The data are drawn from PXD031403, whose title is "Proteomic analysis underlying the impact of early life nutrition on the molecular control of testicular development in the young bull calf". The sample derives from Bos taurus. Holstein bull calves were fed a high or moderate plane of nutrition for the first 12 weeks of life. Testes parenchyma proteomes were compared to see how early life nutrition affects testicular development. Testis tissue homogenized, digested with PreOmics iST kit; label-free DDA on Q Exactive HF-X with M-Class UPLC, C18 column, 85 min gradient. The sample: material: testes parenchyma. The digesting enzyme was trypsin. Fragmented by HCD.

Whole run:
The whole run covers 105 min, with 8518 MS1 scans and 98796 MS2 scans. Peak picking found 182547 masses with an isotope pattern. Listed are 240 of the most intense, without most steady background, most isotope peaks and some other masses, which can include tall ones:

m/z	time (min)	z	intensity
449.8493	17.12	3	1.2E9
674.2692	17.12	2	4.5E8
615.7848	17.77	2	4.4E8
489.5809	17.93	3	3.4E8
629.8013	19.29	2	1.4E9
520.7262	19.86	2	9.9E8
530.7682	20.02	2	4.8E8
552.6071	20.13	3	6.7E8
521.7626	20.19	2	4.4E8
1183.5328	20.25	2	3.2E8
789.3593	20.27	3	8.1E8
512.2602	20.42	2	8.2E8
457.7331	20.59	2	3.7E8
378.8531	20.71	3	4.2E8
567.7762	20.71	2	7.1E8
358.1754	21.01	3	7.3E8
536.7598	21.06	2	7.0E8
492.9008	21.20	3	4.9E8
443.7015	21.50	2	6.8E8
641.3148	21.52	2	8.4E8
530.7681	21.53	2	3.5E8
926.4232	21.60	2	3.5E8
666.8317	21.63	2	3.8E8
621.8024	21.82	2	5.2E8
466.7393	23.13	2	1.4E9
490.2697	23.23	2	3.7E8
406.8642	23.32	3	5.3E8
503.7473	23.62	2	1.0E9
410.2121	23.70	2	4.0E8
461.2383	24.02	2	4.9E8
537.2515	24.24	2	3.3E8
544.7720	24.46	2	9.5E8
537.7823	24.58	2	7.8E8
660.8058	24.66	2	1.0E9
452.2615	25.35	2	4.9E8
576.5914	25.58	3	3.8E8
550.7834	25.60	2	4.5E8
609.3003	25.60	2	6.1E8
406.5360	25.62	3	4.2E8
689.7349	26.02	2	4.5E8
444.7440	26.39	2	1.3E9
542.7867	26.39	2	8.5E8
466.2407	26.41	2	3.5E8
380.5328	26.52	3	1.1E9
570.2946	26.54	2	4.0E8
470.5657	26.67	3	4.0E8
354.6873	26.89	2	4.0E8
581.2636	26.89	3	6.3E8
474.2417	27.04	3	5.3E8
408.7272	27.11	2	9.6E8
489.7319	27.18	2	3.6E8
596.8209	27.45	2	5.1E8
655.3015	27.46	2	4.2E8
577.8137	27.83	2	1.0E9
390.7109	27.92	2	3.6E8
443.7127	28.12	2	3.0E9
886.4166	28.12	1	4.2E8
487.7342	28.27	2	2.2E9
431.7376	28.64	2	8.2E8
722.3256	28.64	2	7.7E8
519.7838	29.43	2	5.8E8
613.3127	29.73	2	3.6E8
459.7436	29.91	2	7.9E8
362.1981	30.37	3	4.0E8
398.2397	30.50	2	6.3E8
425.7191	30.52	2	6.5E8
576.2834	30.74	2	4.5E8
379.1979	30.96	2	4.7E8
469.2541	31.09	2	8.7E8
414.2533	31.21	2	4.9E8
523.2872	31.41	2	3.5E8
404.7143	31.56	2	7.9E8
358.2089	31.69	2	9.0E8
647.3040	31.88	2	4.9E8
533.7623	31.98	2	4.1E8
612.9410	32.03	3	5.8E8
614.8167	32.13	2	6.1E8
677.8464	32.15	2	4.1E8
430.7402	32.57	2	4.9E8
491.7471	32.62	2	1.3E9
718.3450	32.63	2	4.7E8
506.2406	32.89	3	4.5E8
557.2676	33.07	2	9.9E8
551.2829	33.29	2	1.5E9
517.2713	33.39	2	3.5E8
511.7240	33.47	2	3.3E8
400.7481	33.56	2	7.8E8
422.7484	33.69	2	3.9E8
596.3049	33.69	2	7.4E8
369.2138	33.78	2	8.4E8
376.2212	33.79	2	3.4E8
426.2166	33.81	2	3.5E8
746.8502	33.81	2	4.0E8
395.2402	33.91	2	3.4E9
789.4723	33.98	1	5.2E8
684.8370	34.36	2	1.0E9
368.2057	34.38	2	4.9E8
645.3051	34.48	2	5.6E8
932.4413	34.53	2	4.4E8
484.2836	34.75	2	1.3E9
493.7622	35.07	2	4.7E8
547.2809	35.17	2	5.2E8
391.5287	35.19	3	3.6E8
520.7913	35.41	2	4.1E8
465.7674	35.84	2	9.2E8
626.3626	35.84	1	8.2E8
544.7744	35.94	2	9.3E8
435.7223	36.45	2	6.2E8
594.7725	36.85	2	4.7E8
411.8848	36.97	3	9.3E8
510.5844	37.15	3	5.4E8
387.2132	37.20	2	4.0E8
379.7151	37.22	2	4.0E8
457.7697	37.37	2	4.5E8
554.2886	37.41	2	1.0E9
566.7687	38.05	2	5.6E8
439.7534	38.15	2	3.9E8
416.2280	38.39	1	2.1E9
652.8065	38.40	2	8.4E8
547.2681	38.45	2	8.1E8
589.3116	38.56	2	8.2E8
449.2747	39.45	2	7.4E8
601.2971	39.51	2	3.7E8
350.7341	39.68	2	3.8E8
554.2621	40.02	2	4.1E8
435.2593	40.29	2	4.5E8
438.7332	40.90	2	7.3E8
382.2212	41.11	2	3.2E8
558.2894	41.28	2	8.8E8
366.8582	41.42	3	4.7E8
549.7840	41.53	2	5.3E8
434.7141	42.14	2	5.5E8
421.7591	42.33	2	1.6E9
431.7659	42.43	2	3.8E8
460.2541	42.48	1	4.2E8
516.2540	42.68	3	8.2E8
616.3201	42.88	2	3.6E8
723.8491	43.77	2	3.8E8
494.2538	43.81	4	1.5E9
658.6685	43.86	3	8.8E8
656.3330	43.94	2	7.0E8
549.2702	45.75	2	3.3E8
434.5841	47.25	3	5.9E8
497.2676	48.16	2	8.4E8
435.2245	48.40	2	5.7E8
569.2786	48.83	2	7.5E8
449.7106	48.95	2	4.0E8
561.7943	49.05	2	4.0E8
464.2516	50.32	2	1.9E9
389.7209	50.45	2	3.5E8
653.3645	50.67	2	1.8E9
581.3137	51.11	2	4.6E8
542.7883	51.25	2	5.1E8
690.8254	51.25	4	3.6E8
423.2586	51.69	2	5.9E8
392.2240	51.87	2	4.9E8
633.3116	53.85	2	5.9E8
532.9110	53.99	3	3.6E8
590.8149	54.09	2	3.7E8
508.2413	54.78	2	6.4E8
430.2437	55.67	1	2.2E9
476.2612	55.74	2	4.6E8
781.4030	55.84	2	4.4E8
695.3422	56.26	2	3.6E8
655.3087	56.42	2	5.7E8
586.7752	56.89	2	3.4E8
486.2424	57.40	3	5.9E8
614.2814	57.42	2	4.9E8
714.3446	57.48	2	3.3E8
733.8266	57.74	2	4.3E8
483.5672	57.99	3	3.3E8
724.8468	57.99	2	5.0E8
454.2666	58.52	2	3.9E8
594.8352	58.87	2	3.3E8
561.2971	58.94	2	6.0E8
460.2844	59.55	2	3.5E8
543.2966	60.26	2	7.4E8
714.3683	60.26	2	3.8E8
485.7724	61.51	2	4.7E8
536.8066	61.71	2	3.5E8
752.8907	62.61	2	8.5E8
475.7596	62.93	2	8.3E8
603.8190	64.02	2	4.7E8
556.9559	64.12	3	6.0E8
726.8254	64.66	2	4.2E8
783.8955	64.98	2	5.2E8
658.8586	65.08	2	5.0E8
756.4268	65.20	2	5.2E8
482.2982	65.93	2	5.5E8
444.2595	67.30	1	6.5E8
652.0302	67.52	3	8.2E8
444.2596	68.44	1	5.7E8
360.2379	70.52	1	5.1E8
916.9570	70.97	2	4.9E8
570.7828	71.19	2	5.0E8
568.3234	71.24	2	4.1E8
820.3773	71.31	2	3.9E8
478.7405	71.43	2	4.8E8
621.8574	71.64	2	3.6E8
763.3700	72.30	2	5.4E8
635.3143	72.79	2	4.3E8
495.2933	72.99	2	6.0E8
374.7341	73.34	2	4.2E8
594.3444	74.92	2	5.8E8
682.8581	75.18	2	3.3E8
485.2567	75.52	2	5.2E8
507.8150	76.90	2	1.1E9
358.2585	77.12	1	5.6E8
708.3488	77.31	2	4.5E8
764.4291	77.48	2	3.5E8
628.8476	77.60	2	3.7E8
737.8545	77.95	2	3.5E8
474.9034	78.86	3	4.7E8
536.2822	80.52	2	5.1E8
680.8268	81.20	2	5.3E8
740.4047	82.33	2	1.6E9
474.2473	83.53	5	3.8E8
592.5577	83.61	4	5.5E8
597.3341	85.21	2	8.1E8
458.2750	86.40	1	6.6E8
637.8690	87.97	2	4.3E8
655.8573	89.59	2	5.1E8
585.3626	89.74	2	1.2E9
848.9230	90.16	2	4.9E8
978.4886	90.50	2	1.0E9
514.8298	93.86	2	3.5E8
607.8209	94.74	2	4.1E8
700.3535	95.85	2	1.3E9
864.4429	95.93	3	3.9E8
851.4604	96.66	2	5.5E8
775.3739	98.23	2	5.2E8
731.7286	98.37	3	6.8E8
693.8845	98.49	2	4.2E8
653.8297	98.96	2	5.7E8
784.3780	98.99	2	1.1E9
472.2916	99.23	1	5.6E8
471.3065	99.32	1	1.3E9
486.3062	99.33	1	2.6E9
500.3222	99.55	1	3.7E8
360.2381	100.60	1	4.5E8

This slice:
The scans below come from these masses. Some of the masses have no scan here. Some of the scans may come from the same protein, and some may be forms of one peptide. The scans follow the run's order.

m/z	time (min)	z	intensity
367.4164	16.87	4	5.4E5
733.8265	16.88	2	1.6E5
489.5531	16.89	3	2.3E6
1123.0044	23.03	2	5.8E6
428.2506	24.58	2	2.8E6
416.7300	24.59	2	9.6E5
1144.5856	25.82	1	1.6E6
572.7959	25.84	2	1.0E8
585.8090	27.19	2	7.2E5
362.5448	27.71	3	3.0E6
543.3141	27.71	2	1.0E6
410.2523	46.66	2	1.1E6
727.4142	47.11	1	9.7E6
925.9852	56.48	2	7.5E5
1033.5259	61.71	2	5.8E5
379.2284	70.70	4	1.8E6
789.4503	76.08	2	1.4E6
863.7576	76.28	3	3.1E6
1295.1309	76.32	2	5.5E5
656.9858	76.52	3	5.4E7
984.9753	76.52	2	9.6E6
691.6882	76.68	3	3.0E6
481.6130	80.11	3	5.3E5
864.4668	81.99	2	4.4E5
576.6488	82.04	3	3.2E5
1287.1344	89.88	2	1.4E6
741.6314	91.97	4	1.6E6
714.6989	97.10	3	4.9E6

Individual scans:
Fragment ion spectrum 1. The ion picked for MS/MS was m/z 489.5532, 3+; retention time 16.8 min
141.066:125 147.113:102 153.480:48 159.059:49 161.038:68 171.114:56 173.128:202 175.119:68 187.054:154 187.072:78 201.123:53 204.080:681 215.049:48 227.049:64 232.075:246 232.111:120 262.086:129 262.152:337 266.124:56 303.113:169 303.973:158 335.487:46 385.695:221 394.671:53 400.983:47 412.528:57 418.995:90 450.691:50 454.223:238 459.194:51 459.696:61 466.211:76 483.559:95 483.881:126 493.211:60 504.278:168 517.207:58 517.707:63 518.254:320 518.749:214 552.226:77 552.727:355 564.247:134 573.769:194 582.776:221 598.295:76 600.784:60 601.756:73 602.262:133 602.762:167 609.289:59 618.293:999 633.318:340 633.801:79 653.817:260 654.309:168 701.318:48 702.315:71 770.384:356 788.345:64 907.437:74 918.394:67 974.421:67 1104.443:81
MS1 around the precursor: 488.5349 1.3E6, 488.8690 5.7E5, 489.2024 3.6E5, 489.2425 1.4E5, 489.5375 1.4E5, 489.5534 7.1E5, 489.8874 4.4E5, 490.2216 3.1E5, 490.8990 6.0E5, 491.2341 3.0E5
Assigned peaks:
175.119,y1 +R
262.152,y2 +S
504.278,y4 +LE
633.318,y5 +E
770.384,y6 +H
385.695,y6^2+
907.437,y7 +H
454.223,y7^2+
518.254,y9^2+ +GA
582.776,y10^2+ +E
618.293,y11^2+ +A
412.528,y11^3+
653.817,y12^2+ +A
232.075,b2 +C(cam)A
303.113,b3 +A
573.769,y10-H2O^2+
609.289,y11-H2O^2+
204.080,a2
483.559,prec-H2O^3+
483.881,prec-NH3^3+
187.072,int EG
266.124,int GAH
Match: C(cam)AAEGAHHELESR
P(correct): 99%
Also possible: -

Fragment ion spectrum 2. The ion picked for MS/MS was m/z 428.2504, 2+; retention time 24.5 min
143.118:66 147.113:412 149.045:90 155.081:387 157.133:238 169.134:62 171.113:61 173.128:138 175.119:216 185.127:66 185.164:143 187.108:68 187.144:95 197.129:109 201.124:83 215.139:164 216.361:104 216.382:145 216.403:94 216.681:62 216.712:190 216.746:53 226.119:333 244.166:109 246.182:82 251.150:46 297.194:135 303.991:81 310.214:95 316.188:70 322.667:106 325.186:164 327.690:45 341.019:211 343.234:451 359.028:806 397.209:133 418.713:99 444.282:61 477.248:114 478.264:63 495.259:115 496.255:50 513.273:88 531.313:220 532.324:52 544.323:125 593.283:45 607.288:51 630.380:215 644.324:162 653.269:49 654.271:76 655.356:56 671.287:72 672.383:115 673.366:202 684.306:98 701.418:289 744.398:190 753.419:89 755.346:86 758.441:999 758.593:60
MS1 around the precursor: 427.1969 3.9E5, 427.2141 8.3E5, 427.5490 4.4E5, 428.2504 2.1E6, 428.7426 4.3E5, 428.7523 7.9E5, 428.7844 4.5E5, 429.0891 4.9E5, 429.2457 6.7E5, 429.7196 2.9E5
Assigned peaks:
147.113,y1 +K
246.182,y2 +V
343.234,y3 +P
444.282,y4 +T
531.313,y5 +S
630.380,y6 +V
701.418,y7 +A
758.441,y8 +G
155.081,b2 +PG
226.119,b3 +A
325.186,b4 +V
495.259,b6-H2O
297.194,a4
Match: PGAVSTPVK
P(correct): 90%
Also possible: -

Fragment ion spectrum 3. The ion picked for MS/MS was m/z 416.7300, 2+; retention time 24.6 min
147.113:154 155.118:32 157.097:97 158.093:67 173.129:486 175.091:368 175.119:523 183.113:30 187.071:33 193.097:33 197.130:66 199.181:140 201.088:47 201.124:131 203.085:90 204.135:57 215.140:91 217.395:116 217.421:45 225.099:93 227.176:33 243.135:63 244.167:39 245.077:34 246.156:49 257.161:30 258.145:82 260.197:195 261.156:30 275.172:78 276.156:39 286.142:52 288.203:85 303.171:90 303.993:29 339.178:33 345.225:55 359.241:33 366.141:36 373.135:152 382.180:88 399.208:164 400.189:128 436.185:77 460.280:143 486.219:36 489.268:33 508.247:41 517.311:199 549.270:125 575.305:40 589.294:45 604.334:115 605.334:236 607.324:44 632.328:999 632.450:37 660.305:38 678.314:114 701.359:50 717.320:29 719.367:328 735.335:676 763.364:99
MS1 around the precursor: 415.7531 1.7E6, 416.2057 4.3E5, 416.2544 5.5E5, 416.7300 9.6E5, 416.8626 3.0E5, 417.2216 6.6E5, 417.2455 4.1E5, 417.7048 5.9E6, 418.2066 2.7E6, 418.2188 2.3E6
Assigned peaks:
175.119,y1 +R
246.156,y2 +A
359.241,y3 +L
460.280,y4 +T
517.311,y5 +G
632.328,y6 +D
719.367,y7 +S
201.124,b2 +LS
158.093,y1-NH3
701.359,y7-H2O
183.113,b2-H2O
173.129,a2
Match: LSDGTLAR
P(correct): 99%
Also possible: -

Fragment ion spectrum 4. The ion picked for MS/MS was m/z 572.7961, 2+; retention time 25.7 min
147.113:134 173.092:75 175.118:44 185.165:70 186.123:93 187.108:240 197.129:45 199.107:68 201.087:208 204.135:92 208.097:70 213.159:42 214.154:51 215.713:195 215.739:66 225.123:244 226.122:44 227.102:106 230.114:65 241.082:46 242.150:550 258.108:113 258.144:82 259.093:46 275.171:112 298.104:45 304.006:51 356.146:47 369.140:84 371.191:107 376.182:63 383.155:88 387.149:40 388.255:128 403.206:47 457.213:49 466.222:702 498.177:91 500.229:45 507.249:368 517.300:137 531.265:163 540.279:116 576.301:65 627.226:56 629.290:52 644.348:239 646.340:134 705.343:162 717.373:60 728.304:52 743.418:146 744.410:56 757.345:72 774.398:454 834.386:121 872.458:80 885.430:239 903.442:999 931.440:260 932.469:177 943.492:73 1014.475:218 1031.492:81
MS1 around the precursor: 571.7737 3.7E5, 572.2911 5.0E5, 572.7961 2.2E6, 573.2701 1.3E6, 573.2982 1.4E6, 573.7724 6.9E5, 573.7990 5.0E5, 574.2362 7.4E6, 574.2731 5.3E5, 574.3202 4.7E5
Assigned peaks:
147.113,y1 +K
275.171,y2 +Q
388.255,y3 +L
517.300,y4 +E
646.340,y5 +E
717.373,y6 +A
774.398,y7 +G
903.442,y8 +E
1031.492,y9 +Q
242.150,b2 +IQ
371.191,b3 +E
258.144,y2-NH3
885.430,y8-H2O
1014.475,y9-NH3
507.249,y9-H2O^2+
225.123,b2-NH3
214.154,a2
173.092,int AE-CO
201.087,int AE
230.114,int QE-CO
241.082,int EE-H2O
258.108,int QE
259.093,int EE
387.149,int EGAE
Match: IQEGAEELQK
P(correct): 99%
Also possible: -
Looks chimeric with: DVPEETVGDGK, 2+, precursor 573.27. Ions: y2 204.135, y4 376.182, y6 576.301, y7 705.343, y8 834.386, y9 931.440

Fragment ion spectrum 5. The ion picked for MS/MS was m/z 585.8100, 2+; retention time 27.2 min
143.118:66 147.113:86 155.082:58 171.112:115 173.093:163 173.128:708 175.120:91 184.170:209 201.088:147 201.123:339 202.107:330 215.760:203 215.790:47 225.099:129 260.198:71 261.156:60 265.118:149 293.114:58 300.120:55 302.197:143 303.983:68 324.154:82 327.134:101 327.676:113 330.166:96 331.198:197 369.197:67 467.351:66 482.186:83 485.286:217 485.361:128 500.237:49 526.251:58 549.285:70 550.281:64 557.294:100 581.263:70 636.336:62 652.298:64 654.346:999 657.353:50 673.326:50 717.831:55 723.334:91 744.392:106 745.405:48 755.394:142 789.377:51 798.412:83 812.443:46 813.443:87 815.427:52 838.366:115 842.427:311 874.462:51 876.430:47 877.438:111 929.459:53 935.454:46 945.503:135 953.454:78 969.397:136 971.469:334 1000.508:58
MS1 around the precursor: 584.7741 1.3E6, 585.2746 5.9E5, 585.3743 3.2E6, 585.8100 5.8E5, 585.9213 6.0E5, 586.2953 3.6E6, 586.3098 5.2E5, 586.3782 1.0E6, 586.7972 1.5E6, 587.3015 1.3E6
Assigned peaks:
261.156,y2 +KN
657.353,y6
744.392,y7 +S
815.427,y8 +A
929.459,y9 +N
1000.508,y10 +A
171.112,b2 +VA
798.412,y8-NH3
143.118,a2
Match: VAANASAPDLKN
P(correct): 90%
Also possible: -

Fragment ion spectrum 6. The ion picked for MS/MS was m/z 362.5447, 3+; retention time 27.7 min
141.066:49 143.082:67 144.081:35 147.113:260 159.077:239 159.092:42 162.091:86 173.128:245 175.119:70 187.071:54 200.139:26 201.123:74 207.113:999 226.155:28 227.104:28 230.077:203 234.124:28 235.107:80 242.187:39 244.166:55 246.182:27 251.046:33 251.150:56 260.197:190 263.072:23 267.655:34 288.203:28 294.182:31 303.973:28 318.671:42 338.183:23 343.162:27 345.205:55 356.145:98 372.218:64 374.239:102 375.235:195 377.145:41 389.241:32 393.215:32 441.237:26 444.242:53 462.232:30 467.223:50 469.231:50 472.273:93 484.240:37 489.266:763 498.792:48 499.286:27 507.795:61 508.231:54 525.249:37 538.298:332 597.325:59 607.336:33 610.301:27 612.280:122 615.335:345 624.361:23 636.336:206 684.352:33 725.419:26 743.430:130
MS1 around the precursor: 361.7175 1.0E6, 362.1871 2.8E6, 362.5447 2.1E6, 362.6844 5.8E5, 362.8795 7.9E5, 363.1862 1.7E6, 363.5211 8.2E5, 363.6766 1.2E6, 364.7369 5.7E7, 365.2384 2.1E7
Assigned peaks:
147.113,y1 +K
260.197,y2 +I
389.241,y3 +E
615.335,y5 +PE
743.430,y6 +K
372.218,y6^2+
472.273,y8^2+ +SI
507.795,y9^2+ +A
143.082,b2 +AA
242.187,y2-H2O
597.325,y5-H2O
725.419,y6-H2O
498.792,y9-H2O^2+
499.286,y9-NH3^2+
356.145,int PEE
469.231,int PEEI
484.240,int KPEE
Match: AASIKPEEIK
P(correct): 99%
Also possible: -

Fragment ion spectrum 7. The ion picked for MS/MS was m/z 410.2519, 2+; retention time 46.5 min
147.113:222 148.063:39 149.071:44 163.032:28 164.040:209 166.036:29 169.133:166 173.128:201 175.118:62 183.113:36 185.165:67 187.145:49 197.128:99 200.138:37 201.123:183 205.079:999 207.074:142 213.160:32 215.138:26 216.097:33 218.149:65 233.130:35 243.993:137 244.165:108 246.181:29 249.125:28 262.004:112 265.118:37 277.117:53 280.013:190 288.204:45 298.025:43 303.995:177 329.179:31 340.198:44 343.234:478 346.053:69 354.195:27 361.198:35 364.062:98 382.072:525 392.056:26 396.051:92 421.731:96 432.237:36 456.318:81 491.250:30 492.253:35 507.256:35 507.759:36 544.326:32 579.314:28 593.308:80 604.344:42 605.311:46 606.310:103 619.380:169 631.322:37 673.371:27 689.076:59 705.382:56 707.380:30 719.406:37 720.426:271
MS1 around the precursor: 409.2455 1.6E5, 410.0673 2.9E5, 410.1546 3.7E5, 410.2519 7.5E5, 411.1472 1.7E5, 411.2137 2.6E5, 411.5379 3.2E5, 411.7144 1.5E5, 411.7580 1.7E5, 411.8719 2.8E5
Assigned peaks:
147.113,y1 +K
246.181,y2 +V
343.234,y3 +P
456.318,y4 +L
619.380,y5 +Y
720.426,y6 +T
201.123,b2 +VT
183.113,b2-H2O
173.128,a2
Match: VTYLPVK
P(correct): 99%
Also possible: -

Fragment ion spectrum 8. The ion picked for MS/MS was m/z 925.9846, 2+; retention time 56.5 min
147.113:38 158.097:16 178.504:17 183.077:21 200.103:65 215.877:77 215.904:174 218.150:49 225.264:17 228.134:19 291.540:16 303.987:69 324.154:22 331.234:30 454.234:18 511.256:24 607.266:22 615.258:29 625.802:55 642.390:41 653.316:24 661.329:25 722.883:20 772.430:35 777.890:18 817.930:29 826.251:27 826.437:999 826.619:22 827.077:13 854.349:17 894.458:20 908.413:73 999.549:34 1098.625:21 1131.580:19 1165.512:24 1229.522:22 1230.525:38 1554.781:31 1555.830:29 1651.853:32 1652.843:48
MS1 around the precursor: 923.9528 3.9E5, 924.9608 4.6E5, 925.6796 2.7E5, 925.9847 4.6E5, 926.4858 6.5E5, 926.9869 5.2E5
Assigned peaks:
147.113,y1 +K
218.150,y2 +A
331.234,y3 +L
772.430,y8
999.549,y10 +NL
1098.625,y11 +V
1651.853,y16
826.437,y16^2+
200.103,b2 +AQ
817.930,y16-NH3^2+
183.077,b2-NH3
607.266,b6-NH3
228.134,int NL
324.154,int PPE
653.316,int PPETEV
1652.843,y16 isotope
Match: AQPPETEVNLANNAALAK
P(correct): 90%
Also possible: -

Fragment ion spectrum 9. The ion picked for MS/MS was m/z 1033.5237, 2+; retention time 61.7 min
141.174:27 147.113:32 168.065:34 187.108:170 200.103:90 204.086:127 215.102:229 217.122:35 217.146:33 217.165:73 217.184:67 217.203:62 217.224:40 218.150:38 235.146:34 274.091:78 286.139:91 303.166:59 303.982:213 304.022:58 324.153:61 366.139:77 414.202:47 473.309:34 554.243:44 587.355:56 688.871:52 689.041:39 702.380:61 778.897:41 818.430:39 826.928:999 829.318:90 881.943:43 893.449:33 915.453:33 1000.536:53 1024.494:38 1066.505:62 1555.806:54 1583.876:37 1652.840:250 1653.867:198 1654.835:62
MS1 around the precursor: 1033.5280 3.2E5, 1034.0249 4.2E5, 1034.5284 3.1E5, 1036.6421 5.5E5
Assigned peaks:
147.113,y1 +K
218.150,y2 +A
473.309,y5 +AAL
587.355,y6 +N
702.380,y7 +N(deam)
1000.536,y10 +NLA
1555.806,y15
1652.840,y16 +P
826.928,y16^2+
215.102,b2 +DV
286.139,b3 +A
414.202,b4 +Q
1066.505,b10
881.943,y17-H2O^2+
187.108,a2
200.103,int AQ
324.153,int PPE
554.243,int PPETE
Match: DVAQPPETEVNLAN(deam)NAALAK
P(correct): 90%
Also possible: DVAQPPETEVNLANN(deam)AALAK, 5%

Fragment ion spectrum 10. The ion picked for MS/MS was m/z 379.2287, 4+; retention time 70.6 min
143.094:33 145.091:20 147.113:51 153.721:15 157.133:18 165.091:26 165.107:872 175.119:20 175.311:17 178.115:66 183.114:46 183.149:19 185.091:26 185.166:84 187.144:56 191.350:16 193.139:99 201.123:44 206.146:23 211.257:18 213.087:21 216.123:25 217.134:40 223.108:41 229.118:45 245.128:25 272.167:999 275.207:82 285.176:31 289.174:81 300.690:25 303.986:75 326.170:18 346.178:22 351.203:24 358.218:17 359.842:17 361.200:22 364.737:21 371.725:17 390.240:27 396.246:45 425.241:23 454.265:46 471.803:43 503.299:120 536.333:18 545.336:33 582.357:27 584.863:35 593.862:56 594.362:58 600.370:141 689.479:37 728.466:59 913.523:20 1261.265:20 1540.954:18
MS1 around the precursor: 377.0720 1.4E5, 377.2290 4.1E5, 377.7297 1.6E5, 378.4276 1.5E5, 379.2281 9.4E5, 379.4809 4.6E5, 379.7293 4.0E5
Assigned peaks:
147.113,y1 +K
275.207,y2 +K
390.240,y3 +D
600.370,y5 +PL
300.690,y5^2+
728.466,y6 +K
364.737,y6^2+
471.803,y8^2+ +TI
545.336,y9^2+ +F
593.862,y10^2+ +P
396.246,y10^3+
425.241,b4
582.357,y5-H2O
536.333,y9-H2O^2+
584.863,y10-H2O^2+
185.166,a2
594.362,y10^2+ isotope
Match: VLDPFTIKPLDKK
P(correct): 99%
Also possible: -

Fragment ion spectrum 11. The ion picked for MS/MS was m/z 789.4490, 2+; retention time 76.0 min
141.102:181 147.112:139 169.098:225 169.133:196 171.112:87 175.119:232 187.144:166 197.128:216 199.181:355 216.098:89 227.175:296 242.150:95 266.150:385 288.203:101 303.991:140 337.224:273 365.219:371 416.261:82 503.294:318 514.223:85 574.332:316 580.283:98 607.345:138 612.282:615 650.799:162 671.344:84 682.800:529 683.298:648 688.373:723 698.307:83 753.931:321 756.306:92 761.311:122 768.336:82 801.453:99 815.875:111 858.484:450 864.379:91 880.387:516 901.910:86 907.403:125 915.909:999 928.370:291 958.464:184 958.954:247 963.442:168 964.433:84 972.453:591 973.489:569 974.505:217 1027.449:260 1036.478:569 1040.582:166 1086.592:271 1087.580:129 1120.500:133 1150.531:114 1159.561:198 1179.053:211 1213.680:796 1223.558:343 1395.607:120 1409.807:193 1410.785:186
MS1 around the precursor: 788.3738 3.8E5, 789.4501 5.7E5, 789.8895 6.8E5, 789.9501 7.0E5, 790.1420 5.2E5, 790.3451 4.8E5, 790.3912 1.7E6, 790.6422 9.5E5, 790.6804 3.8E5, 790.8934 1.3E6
Assigned peaks:
147.112,y1 +K
1213.680,y13
607.345,y13^2+
1409.807,y15 +PV
753.931,y16^2+ +P
169.098,b2 +AP
266.150,b3 +P
365.219,b4 +V
141.102,a2
337.224,a4
Match: APPVPGGLSGGESLLVK
P(correct): 90%
Also possible: -

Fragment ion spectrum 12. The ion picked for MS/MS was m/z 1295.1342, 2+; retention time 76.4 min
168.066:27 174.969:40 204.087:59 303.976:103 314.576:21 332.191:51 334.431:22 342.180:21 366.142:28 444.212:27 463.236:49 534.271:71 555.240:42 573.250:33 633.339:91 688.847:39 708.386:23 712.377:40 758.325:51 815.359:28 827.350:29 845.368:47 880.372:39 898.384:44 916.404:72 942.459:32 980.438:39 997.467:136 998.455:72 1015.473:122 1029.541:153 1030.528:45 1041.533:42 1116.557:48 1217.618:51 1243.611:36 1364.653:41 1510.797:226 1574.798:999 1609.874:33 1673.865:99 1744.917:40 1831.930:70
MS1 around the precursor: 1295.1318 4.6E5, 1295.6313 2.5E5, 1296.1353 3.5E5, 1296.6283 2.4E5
Assigned peaks:
332.191,y3 +GQK
463.236,y4 +M
534.271,y5 +A
633.339,y6 +V
1029.541,y10
1116.557,y11 +S
1217.618,y12 +T
1364.653,y13 +M(ox)
1574.798,y15 +PL
1673.865,y16 +V
1744.917,y17 +A
1831.930,y18 +S
444.212,b4
573.250,b5 +E
758.325,b7 +GQ
845.368,b8 +S
916.404,b9 +A
1015.473,b10 +V
1510.797,y15-CH4SO
1609.874,y16-CH4SO
555.240,b5-H2O
827.350,b8-H2O
898.384,b9-H2O
997.467,b10-H2O
998.455,b10-NH3
Match: SLQDEGQSAVPLM(ox)TSPEAVVAMGQK
P(correct): 99%
Also possible: -

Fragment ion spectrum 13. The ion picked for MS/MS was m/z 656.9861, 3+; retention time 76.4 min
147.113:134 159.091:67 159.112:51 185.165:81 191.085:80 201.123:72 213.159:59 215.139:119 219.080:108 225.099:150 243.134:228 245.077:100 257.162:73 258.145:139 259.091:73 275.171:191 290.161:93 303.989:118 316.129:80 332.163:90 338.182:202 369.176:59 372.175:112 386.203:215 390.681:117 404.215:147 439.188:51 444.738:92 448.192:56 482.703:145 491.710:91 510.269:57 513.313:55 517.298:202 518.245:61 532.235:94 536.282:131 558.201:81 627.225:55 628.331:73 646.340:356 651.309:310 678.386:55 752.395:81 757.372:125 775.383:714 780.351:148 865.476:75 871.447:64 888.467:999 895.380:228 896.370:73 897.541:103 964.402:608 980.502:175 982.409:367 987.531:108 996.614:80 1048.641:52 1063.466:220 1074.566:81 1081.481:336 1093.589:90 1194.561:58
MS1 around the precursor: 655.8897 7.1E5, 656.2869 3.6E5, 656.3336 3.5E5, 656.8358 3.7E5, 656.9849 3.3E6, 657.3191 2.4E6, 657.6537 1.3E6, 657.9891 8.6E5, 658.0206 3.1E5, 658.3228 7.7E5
Assigned peaks:
147.113,y1 +K
275.171,y2 +Q
404.215,y3 +E
517.298,y4 +L
646.340,y5 +E
775.383,y6 +E
888.467,y7 +L
444.738,y7^2+
987.531,y8 +V
1074.566,y9 +S
225.099,b2 +HS
338.182,b3 +L
536.282,b5 +PT
651.309,b6 +D
780.351,b7 +E
390.681,b7^2+
895.380,b8 +D
448.192,b8^2+
982.409,b9 +S
491.710,b9^2+
1081.481,b10 +V
1194.561,b11 +L
257.162,y2-H2O
258.145,y2-NH3
386.203,y3-H2O
628.331,y5-H2O
757.372,y6-H2O
871.447,y7-NH3
439.188,b8-H2O^2+
964.402,b9-H2O
482.703,b9-H2O^2+
1063.466,b10-H2O
532.235,b10-H2O^2+
185.165,int VL-CO
201.123,int SL
213.159,int VL
215.139,int LE-CO
243.134,int LE
245.077,int DE
259.091,int EE
372.175,int LEE
558.201,int PTDED
Match: HSLPTDEDSVLEELEQK
P(correct): 99%
Also possible: -
Looks chimeric with: M(ox)ALDIEIATYR, 2+, precursor 656.33. Ions: b2 219.080, b3 332.163, y4 510.269, y6 752.395, y7 865.476, y8 980.502, y9 1093.589

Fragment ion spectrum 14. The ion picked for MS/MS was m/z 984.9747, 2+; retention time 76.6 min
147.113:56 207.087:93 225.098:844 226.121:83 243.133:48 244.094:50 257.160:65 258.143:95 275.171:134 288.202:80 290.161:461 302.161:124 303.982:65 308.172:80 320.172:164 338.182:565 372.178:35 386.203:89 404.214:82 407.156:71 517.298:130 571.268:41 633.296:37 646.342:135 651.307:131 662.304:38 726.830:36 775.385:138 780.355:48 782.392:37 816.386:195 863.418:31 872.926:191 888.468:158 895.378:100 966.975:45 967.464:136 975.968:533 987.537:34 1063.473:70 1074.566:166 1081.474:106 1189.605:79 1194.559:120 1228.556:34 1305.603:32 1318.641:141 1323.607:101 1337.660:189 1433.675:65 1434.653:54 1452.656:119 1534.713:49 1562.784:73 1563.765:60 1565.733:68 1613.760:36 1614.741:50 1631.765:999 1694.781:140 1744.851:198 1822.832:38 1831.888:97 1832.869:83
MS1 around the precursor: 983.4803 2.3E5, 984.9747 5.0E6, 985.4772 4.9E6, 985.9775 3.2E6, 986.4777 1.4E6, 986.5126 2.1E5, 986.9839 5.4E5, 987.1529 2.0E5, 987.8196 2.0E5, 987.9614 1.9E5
The same neutral mass as scan 13, in a different charge state and at about the same time. Recurring here: that scan's y2, y3, y4, y5, y6, y7, y8 and y9.
Assigned peaks:
147.113,y1 +K
275.171,y2 +Q
404.214,y3 +E
517.298,y4 +L
646.342,y5 +E
775.385,y6 +E
888.468,y7 +L
987.537,y8 +V
1074.566,y9 +S
1189.605,y10 +D
1318.641,y11 +E
1433.675,y12 +D
1534.713,y13 +T
1631.765,y14 +P
816.386,y14^2+
1744.851,y15 +L
872.926,y15^2+
1831.888,y16 +S
225.098,b2 +HS
338.182,b3 +L
651.307,b6 +PTD
780.355,b7 +E
895.378,b8 +D
1081.474,b10 +SV
1194.559,b11 +L
1323.607,b12 +E
662.304,b12^2+
1452.656,b13 +E
726.830,b13^2+
1565.733,b14 +L
1694.781,b15 +E
1822.832,b16 +Q
257.160,y2-H2O
258.143,y2-NH3
386.203,y3-H2O
1613.760,y14-H2O
1614.741,y14-NH3
207.087,b2-H2O
320.172,b3-H2O
633.296,b6-H2O
1063.473,b10-H2O
1305.603,b12-H2O
1434.653,b13-H2O
975.968,prec-H2O^2+
243.133,int LE
372.178,int LEE
Match: HSLPTDEDSVLEELEQK
P(correct): 99%
Also possible: -

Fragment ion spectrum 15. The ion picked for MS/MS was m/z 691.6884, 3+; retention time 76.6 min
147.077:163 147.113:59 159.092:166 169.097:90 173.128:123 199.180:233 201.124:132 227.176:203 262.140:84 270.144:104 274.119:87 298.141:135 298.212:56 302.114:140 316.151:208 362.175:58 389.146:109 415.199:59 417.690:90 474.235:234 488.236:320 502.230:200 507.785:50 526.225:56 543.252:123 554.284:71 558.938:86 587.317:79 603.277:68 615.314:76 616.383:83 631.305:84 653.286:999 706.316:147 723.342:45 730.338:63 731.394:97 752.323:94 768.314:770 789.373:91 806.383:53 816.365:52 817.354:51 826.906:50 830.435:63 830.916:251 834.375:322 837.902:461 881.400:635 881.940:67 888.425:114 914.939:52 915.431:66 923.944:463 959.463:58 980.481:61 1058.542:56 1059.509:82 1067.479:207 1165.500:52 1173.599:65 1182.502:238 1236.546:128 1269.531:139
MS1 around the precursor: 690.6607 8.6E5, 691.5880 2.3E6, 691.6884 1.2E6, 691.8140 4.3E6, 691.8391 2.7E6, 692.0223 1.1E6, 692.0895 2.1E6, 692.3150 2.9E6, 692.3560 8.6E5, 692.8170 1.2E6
Assigned peaks:
616.383,y5
731.394,y6 +D
507.785,y9^2+ +PSV
789.373,y14^2+
837.902,y15^2+ +P
888.425,y16^2+ +T
923.944,y17^2+ +A
980.481,y18^2+ +L
227.176,b2 +IL
298.212,b3 +A
1059.509,b10
914.939,y17-H2O^2+
915.431,y17-NH3^2+
199.180,a2
270.144,int ATP
Match: ILATPPEEDAPSVDITNIR and a sodium ion in place of a proton (+21.982 Da), position not fixed by the fragments
P(correct): 40%
Also possible: -

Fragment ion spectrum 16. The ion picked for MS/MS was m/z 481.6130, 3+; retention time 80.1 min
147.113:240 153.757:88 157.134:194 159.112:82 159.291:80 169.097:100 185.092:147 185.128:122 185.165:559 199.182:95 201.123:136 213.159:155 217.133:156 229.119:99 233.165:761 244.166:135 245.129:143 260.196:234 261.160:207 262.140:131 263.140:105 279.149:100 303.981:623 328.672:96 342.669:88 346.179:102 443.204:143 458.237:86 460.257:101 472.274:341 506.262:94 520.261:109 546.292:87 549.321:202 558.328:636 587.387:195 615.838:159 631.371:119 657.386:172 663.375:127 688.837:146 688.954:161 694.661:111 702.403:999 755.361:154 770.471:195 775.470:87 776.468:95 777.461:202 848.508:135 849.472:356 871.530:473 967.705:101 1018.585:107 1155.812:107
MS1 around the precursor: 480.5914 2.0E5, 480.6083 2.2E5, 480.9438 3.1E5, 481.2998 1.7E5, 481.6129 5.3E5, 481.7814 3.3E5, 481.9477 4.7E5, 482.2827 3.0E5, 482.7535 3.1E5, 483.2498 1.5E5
Compared with scan 10, this peptide measures about 71.07 Da lighter. Shared peaks include that scan's y1. Moved by the same mass, divided by the ion's charge: that scan's y6 to 657.386 (y5 here), y10^2+ to 558.328 (y9^2+ here).
Assigned peaks:
147.113,y1 +K
262.140,y2 +D
472.274,y4 +PL
657.386,y5 +K(cam)
770.471,y6 +I
871.530,y7 +T
1018.585,y8 +F
558.328,y9^2+ +P
615.838,y10^2+ +D
213.159,b2 +VL
549.321,y9-H2O^2+
663.375,y11-H2O^2+
185.165,a2
Match: VLDPFTIK(cam)PLDK
P(correct): 90%
Also possible: -

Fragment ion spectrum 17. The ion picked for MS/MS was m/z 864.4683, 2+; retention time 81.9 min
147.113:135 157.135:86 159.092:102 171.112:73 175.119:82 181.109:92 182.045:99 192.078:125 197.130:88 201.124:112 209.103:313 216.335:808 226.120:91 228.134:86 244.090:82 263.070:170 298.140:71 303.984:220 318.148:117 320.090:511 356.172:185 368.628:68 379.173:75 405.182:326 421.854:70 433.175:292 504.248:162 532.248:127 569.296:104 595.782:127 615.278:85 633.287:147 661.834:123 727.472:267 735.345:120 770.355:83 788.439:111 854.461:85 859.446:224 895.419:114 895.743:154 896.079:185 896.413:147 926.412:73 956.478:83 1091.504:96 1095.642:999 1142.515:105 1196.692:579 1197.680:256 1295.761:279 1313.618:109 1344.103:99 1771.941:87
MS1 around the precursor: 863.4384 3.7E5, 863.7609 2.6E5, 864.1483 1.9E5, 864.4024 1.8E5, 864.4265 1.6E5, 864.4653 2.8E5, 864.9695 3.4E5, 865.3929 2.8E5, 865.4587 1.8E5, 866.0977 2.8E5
Assigned peaks:
147.113,y1 +K
727.472,y7
1095.642,y11
1196.692,y12 +T
1295.761,y13 +V
263.070,b2 +DM(ox)
320.090,b3 +G
433.175,b4 +L
532.248,b5 +V
633.287,b6 +T
569.296,b6-CH4SO
615.278,b6-H2O
405.182,a4
504.248,a5
298.140,int PEA
318.148,int M(ox)GL
Match: DM(ox)GLVTPEAAPLGTVIK
P(correct): 90%
Also possible: -

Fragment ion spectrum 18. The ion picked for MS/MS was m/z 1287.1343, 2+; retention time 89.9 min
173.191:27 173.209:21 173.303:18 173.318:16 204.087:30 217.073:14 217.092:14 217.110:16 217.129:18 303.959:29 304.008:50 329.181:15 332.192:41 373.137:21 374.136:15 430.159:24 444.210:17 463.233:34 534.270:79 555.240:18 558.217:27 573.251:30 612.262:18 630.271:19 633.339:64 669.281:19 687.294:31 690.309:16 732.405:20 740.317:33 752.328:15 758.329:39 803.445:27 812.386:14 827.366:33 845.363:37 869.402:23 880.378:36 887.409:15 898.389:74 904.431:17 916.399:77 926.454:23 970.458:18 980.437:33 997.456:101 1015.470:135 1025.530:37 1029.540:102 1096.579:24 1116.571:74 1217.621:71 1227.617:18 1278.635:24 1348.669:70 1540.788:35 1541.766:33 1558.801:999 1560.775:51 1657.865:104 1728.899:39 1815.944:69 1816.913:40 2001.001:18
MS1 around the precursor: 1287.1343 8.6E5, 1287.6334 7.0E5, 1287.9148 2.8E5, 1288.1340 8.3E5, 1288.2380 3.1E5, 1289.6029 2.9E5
Against scan 12, this peptide measures about 16.00 Da lighter. Recurring here: scan 12's b10, y3, y4, y5, y6, y10, y11 and y12. Moved by the same mass: that scan's y13 to 1348.669, y15 to 1558.801, y16 to 1657.865, y17 to 1728.899, y18 to 1815.944.
Assigned peaks:
332.192,y3 +GQK
463.233,y4 +M
534.270,y5 +A
633.339,y6 +V
732.405,y7 +V
803.445,y8 +A
1029.540,y10 +PE
1116.571,y11 +S
1217.621,y12 +T
1348.669,y13 +M
1558.801,y15 +PL
1657.865,y16 +V
1728.899,y17 +A
1815.944,y18 +S
2001.001,y20 +GQ
329.181,b3 +SLQ
444.210,b4 +D
573.251,b5 +E
630.271,b6 +G
758.329,b7 +Q
845.363,b8 +S
916.399,b9 +A
1015.470,b10 +V
1540.788,y15-H2O
1541.766,y15-NH3
555.240,b5-H2O
612.262,b6-H2O
740.317,b7-H2O
898.389,b9-H2O
997.456,b10-H2O
373.137,int QDE
430.159,int QDEG
Match: SLQDEGQSAVPLMTSPEAVVAMGQK
P(correct): 99%
Also possible: -

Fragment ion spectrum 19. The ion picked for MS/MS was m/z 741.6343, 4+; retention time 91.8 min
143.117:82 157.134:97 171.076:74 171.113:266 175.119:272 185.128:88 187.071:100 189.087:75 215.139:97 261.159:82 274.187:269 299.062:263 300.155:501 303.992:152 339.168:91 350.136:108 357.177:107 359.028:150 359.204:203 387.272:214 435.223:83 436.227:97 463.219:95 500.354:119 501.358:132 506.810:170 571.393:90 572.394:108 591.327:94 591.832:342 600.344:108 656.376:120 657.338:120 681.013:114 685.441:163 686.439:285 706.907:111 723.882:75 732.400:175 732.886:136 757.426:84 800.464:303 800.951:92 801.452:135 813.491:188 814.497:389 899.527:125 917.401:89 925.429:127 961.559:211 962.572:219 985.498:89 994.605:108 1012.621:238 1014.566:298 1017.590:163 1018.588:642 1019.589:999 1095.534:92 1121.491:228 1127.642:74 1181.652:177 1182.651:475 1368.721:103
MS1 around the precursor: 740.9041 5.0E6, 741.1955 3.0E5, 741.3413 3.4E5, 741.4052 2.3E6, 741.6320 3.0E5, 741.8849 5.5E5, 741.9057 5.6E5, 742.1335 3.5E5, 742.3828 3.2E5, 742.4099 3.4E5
Assigned peaks: none made
Match: no peptide assigned
Some peaks fit a peptide that may have been co-isolated: LGEYGFQNALIVR, 2+, precursor 740.40. Ions: b2 171.113, y1 175.119, y2 274.187, b3 300.155, y3 387.272, b4 463.219, y4 500.354, y5 571.393, y7 813.491, y9 1017.590

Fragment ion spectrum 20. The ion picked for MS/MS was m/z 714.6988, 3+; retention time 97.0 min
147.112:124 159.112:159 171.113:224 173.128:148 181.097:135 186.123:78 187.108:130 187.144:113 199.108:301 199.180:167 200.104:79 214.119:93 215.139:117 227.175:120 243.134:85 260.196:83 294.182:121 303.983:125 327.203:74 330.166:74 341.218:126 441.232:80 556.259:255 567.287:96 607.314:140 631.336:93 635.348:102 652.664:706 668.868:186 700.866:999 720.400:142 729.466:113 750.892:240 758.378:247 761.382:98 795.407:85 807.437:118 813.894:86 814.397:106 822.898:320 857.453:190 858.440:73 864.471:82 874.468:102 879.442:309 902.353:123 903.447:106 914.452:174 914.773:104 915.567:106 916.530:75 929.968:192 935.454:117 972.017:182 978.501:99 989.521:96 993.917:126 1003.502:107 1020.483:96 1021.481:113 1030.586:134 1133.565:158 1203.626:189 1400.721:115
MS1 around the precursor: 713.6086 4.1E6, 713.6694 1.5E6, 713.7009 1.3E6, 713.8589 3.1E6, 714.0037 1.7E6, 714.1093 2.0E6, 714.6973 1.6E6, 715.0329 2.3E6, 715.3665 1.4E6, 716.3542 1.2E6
Assigned peaks:
147.112,y1 +K
260.196,y2 +L
607.314,y5 +EAM(ox)
720.400,y6 +I
857.453,y7 +H
1133.565,y9 +FE
567.287,y9^2+
1400.721,y12 +PGI
700.866,y12^2+
758.378,y13^2+ +D
822.898,y14^2+ +E
879.442,y15^2+ +I
929.968,y16^2+ +T
978.501,y17^2+ +P
652.664,y17^3+
187.108,b2 +VS
668.868,y12-CH4SO^2+
813.894,y14-H2O^2+
159.112,a2
441.232,int PTIE
556.259,int PTIED
814.397,y14-H2O^2+ isotope
Match: VSPTIEDPGIFEHIEAM(ox)LK
P(correct): 99%
Also possible: -
Looks chimeric with: LLSLELQEELSR, 2+, precursor 715.40. Ions: b2 227.175, y6 761.382, y7 874.468, y8 1003.502, y10 1203.626

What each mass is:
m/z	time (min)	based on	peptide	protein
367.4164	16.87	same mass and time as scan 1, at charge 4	C(cam)AAEGAHHELESR	STRN4
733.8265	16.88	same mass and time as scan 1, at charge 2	C(cam)AAEGAHHELESR	STRN4
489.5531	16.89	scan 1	C(cam)AAEGAHHELESR	STRN4
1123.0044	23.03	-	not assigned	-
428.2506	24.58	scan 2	PGAVSTPVK	-
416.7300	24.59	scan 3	LSDGTLAR	EIF3G
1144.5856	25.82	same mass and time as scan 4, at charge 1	IQEGAEELQK	ARF4
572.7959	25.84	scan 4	IQEGAEELQK	ARF4
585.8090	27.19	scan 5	VAANASAPDLKN	MAP4
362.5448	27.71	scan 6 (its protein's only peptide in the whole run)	AASIKPEEIK	CCNT1 (rests on one peptide)
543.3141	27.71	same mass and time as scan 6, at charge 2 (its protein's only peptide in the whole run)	AASIKPEEIK	CCNT1 (rests on one peptide)
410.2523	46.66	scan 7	VTYLPVK	NFS1
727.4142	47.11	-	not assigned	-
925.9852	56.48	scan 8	AQPPETEVNLANNAALAK	MAP4
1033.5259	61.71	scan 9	DVAQPPETEVNLAN(deam)NAALAK (site uncertain)	MAP4
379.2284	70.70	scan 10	VLDPFTIKPLDKK	TKT
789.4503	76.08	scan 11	APPVPGGLSGGESLLVK	STRN4
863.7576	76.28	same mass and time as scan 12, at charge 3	SLQDEGQSAVPLM(ox)TSPEAVVAMGQK	MAP4
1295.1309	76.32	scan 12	SLQDEGQSAVPLM(ox)TSPEAVVAMGQK	MAP4
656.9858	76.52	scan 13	HSLPTDEDSVLEELEQK	MAP4
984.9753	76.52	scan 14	HSLPTDEDSVLEELEQK	MAP4
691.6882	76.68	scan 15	ILATPPEEDAPSVDITNIR and a sodium ion in place of a proton (+21.982 Da), position not fixed by the fragments (only a guess)	TKT, if the peptide is right
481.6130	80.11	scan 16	VLDPFTIK(cam)PLDK	TKT
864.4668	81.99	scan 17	DM(ox)GLVTPEAAPLGTVIK	CDK12
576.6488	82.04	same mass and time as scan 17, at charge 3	DM(ox)GLVTPEAAPLGTVIK	CDK12
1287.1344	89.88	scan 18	SLQDEGQSAVPLMTSPEAVVAMGQK	MAP4
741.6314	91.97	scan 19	not assigned	-
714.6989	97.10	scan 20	VSPTIEDPGIFEHIEAM(ox)LK	ACSS3

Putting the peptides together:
- Scans 1 and 11: 2 peptides of Striatin-4 (STRN4, A0A3Q1NM68). These scans cover residues 223-239 and 338-350 of its 883 residues.
- Scans 5, 8, 9, 12, 13, 14 and 18: 5 peptides of Microtubule-associated protein 4 (MAP4, P36225). These scans cover residues 508-527, 558-599 and 869-880 of its 1072 residues.
- Scans 10 and 16: 2 peptides of Transketolase (TKT, Q6B855). These scans cover residues 531-543 of its 623 residues. Scan 15 may belong here too.